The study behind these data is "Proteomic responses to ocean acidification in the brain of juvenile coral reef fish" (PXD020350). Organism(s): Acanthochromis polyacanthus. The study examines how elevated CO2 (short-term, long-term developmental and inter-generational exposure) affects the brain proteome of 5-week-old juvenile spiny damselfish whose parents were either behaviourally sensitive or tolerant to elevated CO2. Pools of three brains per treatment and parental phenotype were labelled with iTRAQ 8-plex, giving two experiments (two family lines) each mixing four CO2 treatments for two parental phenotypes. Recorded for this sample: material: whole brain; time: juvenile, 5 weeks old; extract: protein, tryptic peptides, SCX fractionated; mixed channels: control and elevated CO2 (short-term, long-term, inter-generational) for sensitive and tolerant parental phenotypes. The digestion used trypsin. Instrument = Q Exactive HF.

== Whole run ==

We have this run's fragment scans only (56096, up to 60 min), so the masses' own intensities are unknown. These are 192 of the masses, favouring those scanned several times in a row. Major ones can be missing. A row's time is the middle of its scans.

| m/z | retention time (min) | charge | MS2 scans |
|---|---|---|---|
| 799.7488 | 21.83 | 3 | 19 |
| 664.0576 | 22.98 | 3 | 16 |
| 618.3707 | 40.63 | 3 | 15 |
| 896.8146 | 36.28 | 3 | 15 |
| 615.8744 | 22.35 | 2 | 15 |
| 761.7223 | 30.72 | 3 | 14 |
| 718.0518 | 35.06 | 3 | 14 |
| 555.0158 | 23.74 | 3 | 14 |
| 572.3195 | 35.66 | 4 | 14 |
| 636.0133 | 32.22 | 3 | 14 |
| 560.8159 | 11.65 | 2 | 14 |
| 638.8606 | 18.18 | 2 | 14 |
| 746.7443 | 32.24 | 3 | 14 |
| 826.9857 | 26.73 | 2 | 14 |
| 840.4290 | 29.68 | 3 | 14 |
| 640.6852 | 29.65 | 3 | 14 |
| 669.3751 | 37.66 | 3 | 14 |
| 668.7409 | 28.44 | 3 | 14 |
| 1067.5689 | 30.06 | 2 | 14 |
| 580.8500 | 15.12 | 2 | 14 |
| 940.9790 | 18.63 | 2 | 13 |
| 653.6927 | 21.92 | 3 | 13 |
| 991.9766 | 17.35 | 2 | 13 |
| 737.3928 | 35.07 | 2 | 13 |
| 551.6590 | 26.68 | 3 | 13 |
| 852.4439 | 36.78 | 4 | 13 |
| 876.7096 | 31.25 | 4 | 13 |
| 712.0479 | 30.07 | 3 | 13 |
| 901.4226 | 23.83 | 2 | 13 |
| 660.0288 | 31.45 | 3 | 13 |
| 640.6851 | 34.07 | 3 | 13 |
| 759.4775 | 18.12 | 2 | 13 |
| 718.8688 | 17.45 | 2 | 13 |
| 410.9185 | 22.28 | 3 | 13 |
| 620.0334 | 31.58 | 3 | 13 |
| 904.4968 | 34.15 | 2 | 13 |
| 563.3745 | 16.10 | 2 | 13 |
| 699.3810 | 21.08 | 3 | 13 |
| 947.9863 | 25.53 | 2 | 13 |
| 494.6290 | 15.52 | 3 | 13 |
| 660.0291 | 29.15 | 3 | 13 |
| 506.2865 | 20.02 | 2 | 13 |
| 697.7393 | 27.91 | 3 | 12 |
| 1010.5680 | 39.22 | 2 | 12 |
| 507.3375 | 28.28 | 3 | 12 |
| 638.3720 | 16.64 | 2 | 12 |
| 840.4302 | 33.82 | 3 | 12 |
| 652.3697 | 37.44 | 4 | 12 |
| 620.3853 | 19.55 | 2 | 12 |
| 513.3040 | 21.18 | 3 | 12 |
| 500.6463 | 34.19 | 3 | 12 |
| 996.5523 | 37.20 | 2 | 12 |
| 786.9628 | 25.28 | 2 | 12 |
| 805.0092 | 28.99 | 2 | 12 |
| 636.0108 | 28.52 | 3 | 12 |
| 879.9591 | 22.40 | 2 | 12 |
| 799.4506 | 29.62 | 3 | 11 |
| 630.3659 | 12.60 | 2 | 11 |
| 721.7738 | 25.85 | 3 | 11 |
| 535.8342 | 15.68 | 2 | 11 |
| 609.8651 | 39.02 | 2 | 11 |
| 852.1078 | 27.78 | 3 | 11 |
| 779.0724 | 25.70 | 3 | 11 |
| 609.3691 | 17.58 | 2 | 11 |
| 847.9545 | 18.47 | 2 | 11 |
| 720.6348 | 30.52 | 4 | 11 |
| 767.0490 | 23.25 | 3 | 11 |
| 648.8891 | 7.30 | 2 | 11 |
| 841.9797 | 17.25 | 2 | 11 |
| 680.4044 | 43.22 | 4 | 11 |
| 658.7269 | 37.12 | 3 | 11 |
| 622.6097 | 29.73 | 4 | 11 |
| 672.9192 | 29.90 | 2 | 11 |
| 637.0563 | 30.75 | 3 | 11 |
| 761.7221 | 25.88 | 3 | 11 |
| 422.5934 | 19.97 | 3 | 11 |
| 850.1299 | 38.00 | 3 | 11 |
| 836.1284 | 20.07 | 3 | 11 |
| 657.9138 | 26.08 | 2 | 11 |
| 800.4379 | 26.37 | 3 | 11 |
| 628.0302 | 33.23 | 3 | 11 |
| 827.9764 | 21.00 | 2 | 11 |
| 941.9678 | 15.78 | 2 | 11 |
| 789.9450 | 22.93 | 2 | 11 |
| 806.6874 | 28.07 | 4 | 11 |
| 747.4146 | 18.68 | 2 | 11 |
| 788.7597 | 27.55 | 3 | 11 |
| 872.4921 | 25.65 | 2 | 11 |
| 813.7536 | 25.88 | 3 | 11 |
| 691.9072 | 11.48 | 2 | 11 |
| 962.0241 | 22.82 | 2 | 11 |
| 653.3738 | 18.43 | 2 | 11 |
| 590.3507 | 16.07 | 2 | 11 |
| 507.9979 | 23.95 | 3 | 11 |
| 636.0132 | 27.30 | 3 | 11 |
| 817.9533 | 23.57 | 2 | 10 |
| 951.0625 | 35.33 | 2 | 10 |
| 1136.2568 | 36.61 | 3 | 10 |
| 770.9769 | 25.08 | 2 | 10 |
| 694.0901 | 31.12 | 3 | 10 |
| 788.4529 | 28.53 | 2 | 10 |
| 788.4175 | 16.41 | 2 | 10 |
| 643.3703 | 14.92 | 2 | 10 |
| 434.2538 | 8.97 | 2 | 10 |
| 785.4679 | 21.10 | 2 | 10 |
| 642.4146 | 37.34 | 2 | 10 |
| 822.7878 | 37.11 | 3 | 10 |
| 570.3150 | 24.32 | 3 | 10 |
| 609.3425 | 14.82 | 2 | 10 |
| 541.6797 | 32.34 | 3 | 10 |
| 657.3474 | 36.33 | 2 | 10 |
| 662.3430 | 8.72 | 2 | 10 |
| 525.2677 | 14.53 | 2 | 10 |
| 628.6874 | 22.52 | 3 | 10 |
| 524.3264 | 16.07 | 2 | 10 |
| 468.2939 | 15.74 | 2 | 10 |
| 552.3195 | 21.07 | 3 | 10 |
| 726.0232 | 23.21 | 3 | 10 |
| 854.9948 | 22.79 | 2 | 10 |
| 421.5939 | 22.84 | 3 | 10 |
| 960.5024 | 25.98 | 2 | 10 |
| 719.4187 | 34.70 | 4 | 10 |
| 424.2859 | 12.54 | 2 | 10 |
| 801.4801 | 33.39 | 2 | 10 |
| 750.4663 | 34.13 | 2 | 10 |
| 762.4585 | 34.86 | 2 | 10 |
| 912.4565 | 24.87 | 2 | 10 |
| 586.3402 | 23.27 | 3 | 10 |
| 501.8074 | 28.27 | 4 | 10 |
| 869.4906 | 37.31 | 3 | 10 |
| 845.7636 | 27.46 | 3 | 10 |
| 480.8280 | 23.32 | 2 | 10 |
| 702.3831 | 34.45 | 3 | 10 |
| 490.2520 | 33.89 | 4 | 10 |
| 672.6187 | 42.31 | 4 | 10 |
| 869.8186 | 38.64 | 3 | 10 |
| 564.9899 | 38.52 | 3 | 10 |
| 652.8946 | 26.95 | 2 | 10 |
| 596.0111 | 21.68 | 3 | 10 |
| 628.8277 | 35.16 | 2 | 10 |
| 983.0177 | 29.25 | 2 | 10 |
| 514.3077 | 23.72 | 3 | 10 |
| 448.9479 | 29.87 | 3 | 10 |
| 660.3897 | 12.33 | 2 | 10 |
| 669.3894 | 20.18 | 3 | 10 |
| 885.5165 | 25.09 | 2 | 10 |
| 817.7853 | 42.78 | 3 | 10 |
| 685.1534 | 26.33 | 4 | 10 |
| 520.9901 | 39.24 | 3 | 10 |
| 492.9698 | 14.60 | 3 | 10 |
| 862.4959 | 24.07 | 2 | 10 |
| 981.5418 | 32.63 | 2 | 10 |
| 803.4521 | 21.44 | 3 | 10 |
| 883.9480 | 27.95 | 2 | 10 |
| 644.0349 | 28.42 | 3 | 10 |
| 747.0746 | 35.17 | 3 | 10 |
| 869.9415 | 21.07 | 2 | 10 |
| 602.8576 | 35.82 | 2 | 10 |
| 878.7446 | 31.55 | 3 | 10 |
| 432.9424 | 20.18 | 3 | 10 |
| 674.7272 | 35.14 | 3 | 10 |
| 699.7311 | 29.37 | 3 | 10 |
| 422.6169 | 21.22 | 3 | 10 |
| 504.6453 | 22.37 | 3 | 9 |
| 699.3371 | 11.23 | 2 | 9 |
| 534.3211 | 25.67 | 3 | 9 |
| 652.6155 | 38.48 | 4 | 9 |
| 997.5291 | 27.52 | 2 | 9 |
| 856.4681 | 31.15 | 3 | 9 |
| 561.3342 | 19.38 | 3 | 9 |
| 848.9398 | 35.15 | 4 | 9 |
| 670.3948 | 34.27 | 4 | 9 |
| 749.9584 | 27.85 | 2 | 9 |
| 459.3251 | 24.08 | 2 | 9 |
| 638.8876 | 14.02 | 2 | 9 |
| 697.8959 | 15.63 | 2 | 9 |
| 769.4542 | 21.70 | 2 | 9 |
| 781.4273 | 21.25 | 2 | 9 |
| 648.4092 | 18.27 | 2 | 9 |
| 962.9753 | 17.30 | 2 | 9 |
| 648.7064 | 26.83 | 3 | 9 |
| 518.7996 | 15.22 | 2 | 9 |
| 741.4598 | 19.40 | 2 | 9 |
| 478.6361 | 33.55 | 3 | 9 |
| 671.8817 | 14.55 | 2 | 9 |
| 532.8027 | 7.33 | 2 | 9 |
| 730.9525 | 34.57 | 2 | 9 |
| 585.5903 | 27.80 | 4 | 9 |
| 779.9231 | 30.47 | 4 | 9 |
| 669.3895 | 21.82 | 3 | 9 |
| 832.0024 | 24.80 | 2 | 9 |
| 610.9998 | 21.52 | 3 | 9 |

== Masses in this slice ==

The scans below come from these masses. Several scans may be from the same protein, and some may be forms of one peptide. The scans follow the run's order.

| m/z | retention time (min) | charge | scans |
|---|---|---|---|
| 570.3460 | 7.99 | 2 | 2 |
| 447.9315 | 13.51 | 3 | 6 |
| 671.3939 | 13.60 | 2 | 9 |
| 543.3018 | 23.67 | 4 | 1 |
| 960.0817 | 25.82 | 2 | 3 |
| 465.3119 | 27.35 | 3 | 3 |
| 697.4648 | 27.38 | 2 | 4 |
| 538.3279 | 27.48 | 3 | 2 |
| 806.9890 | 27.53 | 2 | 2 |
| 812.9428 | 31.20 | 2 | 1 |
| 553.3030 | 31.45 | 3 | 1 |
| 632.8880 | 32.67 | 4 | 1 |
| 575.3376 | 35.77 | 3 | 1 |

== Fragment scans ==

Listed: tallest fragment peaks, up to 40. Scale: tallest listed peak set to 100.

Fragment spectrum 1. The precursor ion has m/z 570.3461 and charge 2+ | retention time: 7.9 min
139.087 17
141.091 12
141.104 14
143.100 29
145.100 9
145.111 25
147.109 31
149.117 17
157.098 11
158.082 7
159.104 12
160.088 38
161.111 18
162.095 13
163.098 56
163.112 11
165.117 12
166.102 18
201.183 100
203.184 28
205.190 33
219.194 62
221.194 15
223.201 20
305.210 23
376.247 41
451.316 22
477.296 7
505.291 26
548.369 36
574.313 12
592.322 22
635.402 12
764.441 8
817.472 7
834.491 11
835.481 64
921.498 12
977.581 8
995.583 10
Best candidate: unassigned

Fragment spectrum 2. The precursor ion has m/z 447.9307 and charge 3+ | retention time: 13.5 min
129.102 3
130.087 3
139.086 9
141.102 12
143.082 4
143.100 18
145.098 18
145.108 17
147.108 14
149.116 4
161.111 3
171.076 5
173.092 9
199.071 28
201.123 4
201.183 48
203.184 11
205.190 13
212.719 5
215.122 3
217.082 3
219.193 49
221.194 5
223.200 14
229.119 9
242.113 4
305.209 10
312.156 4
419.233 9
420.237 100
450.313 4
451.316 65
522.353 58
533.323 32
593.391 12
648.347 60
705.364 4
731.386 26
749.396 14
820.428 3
Best candidate: (itraq8)-DIDTAAK(itraq8)
ID confidence: 99%
Source protein: ATP synthase lipid-binding protein (A0A3Q1GYL4)
Matched peaks: internal AA = 143.082 | internal TA-CO = 145.098 | internal TA = 173.092 | internal DT-H2O = 199.071 | internal ID-CO = 201.123 | internal DT = 217.082 | internal ID = 229.119 | intact tag = 305.209 | b1+ = 420.237 | y1+ = 451.316 | y2+ = 522.353 | b2+ = 533.323 | y3+ = 593.391 | b3+ = 648.347 | b4-H2O+ = 731.386 | b4+ = 749.396 | b5+ = 820.428

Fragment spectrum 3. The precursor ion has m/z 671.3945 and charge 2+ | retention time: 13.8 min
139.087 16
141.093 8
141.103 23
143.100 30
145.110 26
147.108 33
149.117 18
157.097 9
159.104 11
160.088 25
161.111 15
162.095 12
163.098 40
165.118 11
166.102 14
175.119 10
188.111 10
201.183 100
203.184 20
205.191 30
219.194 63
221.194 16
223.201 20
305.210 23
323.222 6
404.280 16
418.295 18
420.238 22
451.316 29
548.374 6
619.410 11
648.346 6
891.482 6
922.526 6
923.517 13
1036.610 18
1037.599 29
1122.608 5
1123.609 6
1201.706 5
Same neutral mass as scan 2, in a different charge state and at about the same time. Recurring here: that scan's b1+, b3+ and y1+.
Best candidate: (itraq8)-DIDTAAK(itraq8)
ID confidence: 90%
Source protein: ATP synthase lipid-binding protein (A0A3Q1GYL4)
Matched peaks: intact tag = 305.210 | b1+ = 420.238 | y1+ = 451.316 | b3+ = 648.346 | b6+ = 891.482

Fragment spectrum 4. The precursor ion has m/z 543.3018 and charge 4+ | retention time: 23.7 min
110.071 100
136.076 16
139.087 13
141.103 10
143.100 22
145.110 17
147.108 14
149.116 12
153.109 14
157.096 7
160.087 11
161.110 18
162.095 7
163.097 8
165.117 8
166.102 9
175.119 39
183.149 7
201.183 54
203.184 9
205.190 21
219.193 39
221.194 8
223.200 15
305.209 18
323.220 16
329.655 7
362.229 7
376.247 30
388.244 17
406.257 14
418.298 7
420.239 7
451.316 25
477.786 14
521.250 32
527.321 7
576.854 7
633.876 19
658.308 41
Best candidate: (itraq8)-APIRPDVVNFVHTNMR
ID confidence: 99%
Source protein: Ribosomal protein L4 (A0A3Q1FI72)
Matched peaks: imm(H) = 110.071 | y1+ = 175.119 | intact tag = 305.209 | y5++ = 329.655 | b1+ = 376.247 | b6++ = 477.786 | y4+ = 521.250 | b7++ = 527.321 | b8++ = 576.854 | b9++ = 633.876 | y5+ = 658.308

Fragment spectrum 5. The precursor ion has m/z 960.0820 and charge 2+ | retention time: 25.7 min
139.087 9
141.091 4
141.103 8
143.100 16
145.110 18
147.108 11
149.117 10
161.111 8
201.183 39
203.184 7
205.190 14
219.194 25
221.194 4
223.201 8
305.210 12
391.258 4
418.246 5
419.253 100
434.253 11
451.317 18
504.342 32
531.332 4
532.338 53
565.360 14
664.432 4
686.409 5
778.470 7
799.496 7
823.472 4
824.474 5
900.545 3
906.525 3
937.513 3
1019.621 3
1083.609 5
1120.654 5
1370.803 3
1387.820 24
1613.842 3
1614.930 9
Best candidate: (itraq8)-NIPGITLQNVNK(itraq8)
ID confidence: 99%
Source protein: Ribosomal protein L4 (A0A3Q1FI72)
Matched peaks: intact tag = 305.210 | a1+ = 391.258 | b1+ = 419.253 | y1+ = 451.317 | a2+ = 504.342 | b2+ = 532.338 | y2+ = 565.360 | y3+ = 664.432 | b4+ = 686.409 | y4+ = 778.470 | b5+ = 799.496 | b6+ = 900.545 | y5+ = 906.525 | y6+ = 1019.621 | y7+ = 1120.654 | y10-NH3+ = 1370.803 | y10+ = 1387.820

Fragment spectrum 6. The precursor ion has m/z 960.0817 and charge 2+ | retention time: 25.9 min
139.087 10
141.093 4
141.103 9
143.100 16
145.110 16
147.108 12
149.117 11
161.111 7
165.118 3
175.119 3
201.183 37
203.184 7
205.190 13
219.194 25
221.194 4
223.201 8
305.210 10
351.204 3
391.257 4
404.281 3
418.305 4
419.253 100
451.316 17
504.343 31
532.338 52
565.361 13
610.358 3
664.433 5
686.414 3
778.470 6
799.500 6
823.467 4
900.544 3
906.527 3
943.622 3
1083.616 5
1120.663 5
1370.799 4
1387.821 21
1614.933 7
The same precursor as scan 5 and at about the same time. Shared peaks include scan 5's b6+, y1+, y2+, y3+, y4+, y5+, y7+ and y10+.
Best candidate: (itraq8)-NIPGITLQNVNK(itraq8)
ID confidence: 99%
Source protein: Ribosomal protein L4 (A0A3Q1FI72)
Matched peaks: intact tag = 305.210 | a1+ = 391.257 | b1+ = 419.253 | y1+ = 451.316 | a2+ = 504.343 | b2+ = 532.338 | y2+ = 565.361 | internal PGITLQ = 610.358 | y3+ = 664.433 | b4+ = 686.414 | y4+ = 778.470 | b5+ = 799.500 | b6+ = 900.544 | y5+ = 906.527 | y7+ = 1120.663 | y10-NH3+ = 1370.799 | y10+ = 1387.821

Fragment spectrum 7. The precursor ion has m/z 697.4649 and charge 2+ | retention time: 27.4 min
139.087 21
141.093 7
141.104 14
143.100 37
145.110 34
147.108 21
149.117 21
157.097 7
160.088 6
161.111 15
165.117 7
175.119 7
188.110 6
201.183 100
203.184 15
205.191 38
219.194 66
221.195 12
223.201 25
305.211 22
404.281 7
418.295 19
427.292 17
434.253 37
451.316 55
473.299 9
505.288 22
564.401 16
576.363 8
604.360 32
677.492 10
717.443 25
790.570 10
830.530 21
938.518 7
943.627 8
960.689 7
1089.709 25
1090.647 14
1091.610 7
Best candidate: (itraq8)-EAVLLLK(itraq8)
ID confidence: 98%
Source protein: Ribosomal protein L4 (A0A3Q1FI72)
Matched peaks: intact tag = 305.211 | b1+ = 434.253 | y1+ = 451.316 | b2+ = 505.288 | y2+ = 564.401 | a3+ = 576.363 | b3+ = 604.360 | y3+ = 677.492 | b4+ = 717.443 | y4+ = 790.570 | b5+ = 830.530 | b6+ = 943.627 | y6+ = 960.689

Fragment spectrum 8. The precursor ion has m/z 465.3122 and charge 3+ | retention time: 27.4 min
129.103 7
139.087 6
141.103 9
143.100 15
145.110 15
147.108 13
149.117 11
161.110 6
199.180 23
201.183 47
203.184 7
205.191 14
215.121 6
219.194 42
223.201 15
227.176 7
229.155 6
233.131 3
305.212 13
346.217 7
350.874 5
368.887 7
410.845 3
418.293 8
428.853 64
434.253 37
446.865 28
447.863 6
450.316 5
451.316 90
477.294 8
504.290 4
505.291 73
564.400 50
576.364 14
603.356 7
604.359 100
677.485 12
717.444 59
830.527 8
The same neutral mass as scan 7, at another charge and at about the same time. Recurring here: scan 7's b1+, b2+, b3+, b4+, b5+, y1+, y2+ and y3+.
Best candidate: (itraq8)-EAVLLLK(itraq8)
ID confidence: 98%
Source protein: Ribosomal protein L4 (A0A3Q1FI72)
Matched peaks: internal LL-CO = 199.180 | internal LL = 227.176 | intact tag = 305.212 | b1+ = 434.253 | y1+ = 451.316 | a2+ = 477.294 | b2+ = 505.291 | y2+ = 564.400 | a3+ = 576.364 | b3+ = 604.359 | y3+ = 677.485 | b4+ = 717.444 | b5+ = 830.527

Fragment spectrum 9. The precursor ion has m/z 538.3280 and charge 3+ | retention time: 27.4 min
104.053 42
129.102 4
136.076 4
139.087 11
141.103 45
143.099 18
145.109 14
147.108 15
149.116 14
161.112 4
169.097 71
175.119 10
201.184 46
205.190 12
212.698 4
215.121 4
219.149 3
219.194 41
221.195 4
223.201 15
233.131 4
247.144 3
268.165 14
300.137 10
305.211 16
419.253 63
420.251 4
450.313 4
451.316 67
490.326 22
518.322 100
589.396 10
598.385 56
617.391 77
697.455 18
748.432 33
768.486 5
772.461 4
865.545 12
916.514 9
Best candidate: (itraq8)-NVVMPAVFK(itraq8)
ID confidence: 99%
Source protein: Ribosomal protein L4 (A0A3Q1FI72)
Matched peaks: imm(M) = 104.053 | internal PA-CO = 141.103 | internal PA = 169.097 | internal VF-CO = 219.149 | internal VF = 247.144 | internal PAV = 268.165 | internal MPA = 300.137 | intact tag = 305.211 | b1+ = 419.253 | y1+ = 451.316 | a2+ = 490.326 | b2+ = 518.322 | a3+ = 589.396 | y2+ = 598.385 | b3+ = 617.391 | y3+ = 697.455 | b4+ = 748.432 | y4+ = 768.486 | y5+ = 865.545 | b6+ = 916.514

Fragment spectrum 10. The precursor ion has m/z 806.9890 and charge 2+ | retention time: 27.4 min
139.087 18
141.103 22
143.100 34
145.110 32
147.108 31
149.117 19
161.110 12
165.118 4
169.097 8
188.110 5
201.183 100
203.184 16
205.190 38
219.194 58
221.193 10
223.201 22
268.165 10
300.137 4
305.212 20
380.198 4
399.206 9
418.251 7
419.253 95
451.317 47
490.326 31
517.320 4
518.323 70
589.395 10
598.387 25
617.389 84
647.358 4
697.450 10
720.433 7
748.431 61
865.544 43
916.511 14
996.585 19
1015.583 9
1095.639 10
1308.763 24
Same neutral mass as scan 9, at another charge and at about the same time. Shared peaks include that scan's b2+, b3+, b4+, b6+, y1+, y2+, y3+ and y5+.
Best candidate: (itraq8)-NVVMPAVFK(itraq8)
ID confidence: 99%
Source protein: Ribosomal protein L4 (A0A3Q1FI72)
Matched peaks: internal PA-CO = 141.103 | internal PA = 169.097 | internal PAV = 268.165 | internal MPA = 300.137 | intact tag = 305.212 | internal VMPA = 399.206 | b1+ = 419.253 | y1+ = 451.317 | a2+ = 490.326 | b2+ = 518.323 | a3+ = 589.395 | y2+ = 598.387 | b3+ = 617.389 | y3+ = 697.450 | a4+ = 720.433 | b4+ = 748.431 | y5+ = 865.544 | b6+ = 916.511 | y6+ = 996.585 | b7+ = 1015.583 | y7+ = 1095.639

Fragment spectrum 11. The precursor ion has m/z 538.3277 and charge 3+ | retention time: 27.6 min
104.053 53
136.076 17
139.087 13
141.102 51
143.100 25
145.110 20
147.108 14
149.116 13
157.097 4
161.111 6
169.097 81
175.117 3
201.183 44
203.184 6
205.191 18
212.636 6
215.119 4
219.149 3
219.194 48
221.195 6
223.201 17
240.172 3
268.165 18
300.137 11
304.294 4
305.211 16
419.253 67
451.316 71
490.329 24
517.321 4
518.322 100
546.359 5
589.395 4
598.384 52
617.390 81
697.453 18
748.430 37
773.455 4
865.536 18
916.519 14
The same precursor as scan 9 and at about the same time. Shared peaks include scan 9's b2+, b3+, b4+, b6+, y1+, y2+, y3+ and y5+.
Best candidate: (itraq8)-NVVMPAVFK(itraq8)
ID confidence: 99%
Source protein: Ribosomal protein L4 (A0A3Q1FI72)
Matched peaks: imm(M) = 104.053 | internal PA-CO = 141.102 | internal PA = 169.097 | internal PAV = 268.165 | internal MPA = 300.137 | intact tag = 305.211 | b1+ = 419.253 | y1+ = 451.316 | a2+ = 490.329 | b2+ = 518.322 | a3+ = 589.395 | y2+ = 598.384 | b3+ = 617.390 | y3+ = 697.453 | b4+ = 748.430 | y5+ = 865.536 | b6+ = 916.519

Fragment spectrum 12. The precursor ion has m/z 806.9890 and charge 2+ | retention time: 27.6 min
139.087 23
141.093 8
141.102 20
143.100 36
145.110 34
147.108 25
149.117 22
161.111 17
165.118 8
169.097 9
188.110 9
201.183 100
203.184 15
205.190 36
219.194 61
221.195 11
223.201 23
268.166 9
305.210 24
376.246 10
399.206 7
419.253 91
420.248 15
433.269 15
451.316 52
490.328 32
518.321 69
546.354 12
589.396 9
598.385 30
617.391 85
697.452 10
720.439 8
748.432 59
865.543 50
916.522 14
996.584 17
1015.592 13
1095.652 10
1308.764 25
The same precursor as scan 10 and at about the same time. Recurring here: that scan's b6+, b7+, y1+, y2+, y3+, y5+, y6+ and y7+.
Best candidate: (itraq8)-NVVMPAVFK(itraq8)
ID confidence: 99%
Source protein: Ribosomal protein L4 (A0A3Q1FI72)
Matched peaks: internal PA-CO = 141.102 | internal PA = 169.097 | internal PAV = 268.166 | intact tag = 305.210 | internal VMPA = 399.206 | b1+ = 419.253 | y5++ = 433.269 | y1+ = 451.316 | a2+ = 490.328 | b2+ = 518.321 | a3+ = 589.396 | y2+ = 598.385 | b3+ = 617.391 | y3+ = 697.452 | a4+ = 720.439 | b4+ = 748.432 | y5+ = 865.543 | b6+ = 916.522 | y6+ = 996.584 | b7+ = 1015.592 | y7+ = 1095.652

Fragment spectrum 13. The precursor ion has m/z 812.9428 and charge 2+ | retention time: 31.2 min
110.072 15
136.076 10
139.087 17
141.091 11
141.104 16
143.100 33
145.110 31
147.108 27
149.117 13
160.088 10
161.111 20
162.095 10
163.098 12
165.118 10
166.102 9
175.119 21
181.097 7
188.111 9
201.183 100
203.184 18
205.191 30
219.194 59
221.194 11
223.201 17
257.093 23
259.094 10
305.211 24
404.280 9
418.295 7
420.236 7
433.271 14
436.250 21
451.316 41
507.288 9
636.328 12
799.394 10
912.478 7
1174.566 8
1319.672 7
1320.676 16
Best candidate: (itraq8)-MAEYLFDK(itraq8)
ID confidence: 99%
Source protein: Ferritin (A0A3Q1GMI4)
Matched peaks: imm(Y) = 136.076 | intact tag = 305.211 | b1+ = 436.250 | y1+ = 451.316 | b2+ = 507.288 | b3+ = 636.328 | b4+ = 799.394 | b5+ = 912.478 | b7+ = 1174.566

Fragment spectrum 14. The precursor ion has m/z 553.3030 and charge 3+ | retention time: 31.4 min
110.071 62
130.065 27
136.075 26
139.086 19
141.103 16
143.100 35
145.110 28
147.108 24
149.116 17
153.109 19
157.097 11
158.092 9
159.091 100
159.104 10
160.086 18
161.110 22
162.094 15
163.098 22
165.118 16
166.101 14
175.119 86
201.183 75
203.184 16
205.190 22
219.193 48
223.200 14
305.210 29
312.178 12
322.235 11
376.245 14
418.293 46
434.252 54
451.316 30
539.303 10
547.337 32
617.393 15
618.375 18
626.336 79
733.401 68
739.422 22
Best candidate: (itraq8)-ELADWISNLHR
ID confidence: 99%
Source protein: Ferritin (A0A3Q1GMI4)
Matched peaks: imm(H) = 110.071 | y1-NH3+ = 158.092 | imm(W) = 159.091 | y1+ = 175.119 | intact tag = 305.210 | y2+ = 312.178 | b1+ = 434.252 | y4+ = 539.303 | b2+ = 547.337 | b3+ = 618.375 | y5+ = 626.336 | b4+ = 733.401 | y6+ = 739.422

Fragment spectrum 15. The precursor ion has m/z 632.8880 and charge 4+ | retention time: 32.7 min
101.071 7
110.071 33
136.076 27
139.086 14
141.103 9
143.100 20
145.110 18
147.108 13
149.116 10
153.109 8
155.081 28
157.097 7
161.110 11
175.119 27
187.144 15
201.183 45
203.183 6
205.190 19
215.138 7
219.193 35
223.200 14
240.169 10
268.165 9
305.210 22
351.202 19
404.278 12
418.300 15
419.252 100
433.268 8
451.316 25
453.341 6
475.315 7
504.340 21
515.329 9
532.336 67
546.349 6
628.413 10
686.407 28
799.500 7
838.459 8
Relative to scan 5, the neutral mass is about 609.37 Da heavier. Recurring here: that scan's b1+, b2+, b4+ and b5+.
Best candidate: (itraq8)-NIPGITLQNVNK(itraq8)LNLLR
ID confidence: 90%
Source protein: Ribosomal protein L4 (A0A3Q1FI72)
Matched peaks: imm(Q) = 101.071 | y1+ = 175.119 | internal IPG = 268.165 | intact tag = 305.210 | b1+ = 419.252 | a2+ = 504.340 | y4+ = 515.329 | b2+ = 532.336 | y5+ = 628.413 | b4+ = 686.407 | b5+ = 799.500

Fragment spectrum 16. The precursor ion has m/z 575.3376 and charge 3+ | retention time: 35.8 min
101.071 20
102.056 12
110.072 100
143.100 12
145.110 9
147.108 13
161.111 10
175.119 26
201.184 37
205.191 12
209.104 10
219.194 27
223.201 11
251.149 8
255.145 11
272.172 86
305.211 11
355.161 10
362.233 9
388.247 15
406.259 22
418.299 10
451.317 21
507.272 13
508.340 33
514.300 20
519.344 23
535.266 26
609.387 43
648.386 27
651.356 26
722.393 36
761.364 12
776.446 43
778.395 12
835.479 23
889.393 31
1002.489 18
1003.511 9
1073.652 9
Best candidate: (itraq8)-TLEQLLAHLEPR
ID confidence: 99%
Source protein: Phosphatidylinositol glycan anchor biosynthesis, class S (A0A3Q1ESS9)
Matched peaks: imm(Q) = 101.071 | imm(E) = 102.056 | imm(H) = 110.072 | y1+ = 175.119 | internal AH = 209.104 | internal HL = 251.149 | y2-NH3+ = 255.145 | y2+ = 272.172 | intact tag = 305.211 | b1+ = 406.259 | y4+ = 514.300 | b2+ = 519.344 | b3+ = 648.386 | y5+ = 651.356 | y6+ = 722.393 | b4+ = 776.446 | y7+ = 835.479 | b7+ = 1073.652

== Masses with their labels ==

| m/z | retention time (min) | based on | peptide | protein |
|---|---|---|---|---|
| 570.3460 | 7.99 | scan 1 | not assigned | - |
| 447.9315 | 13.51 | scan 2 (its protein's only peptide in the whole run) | (itraq8)-DIDTAAK(itraq8) | ATP synthase lipid-binding protein (A0A3Q1GYL4) (rests on one peptide) |
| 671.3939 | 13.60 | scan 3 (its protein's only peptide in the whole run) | (itraq8)-DIDTAAK(itraq8) | ATP synthase lipid-binding protein (A0A3Q1GYL4) (rests on one peptide) |
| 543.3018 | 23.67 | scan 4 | (itraq8)-APIRPDVVNFVHTNMR | Ribosomal protein L4 (A0A3Q1FI72) |
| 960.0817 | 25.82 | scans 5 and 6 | (itraq8)-NIPGITLQNVNK(itraq8) | Ribosomal protein L4 (A0A3Q1FI72) |
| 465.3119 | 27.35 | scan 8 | (itraq8)-EAVLLLK(itraq8) | Ribosomal protein L4 (A0A3Q1FI72) |
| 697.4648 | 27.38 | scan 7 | (itraq8)-EAVLLLK(itraq8) | Ribosomal protein L4 (A0A3Q1FI72) |
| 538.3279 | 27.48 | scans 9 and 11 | (itraq8)-NVVMPAVFK(itraq8) | Ribosomal protein L4 (A0A3Q1FI72) |
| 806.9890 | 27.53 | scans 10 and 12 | (itraq8)-NVVMPAVFK(itraq8) | Ribosomal protein L4 (A0A3Q1FI72) |
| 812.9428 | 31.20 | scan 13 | (itraq8)-MAEYLFDK(itraq8) | Ferritin (A0A3Q1GMI4) |
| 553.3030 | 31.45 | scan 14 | (itraq8)-ELADWISNLHR | Ferritin (A0A3Q1GMI4) |
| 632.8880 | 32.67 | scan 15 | (itraq8)-NIPGITLQNVNK(itraq8)LNLLR | Ribosomal protein L4 (A0A3Q1FI72) |
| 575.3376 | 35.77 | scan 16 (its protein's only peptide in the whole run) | (itraq8)-TLEQLLAHLEPR | Phosphatidylinositol glycan anchor biosynthesis, class S (A0A3Q1ESS9) (rests on one peptide) |

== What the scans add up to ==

- Scans 4, 5, 6, 7, 8, 9, 10, 11, 12 and 15: 5 peptides of Ribosomal protein L4 (A0A3Q1FI72). These scans cover residues 21-45, 166-172 and 223-239 of its 374 residues.
- Scans 13 and 14: 2 peptides of Ferritin (A0A3Q1GMI4). These scans cover residues 144-154 and 162-169 of its 177 residues.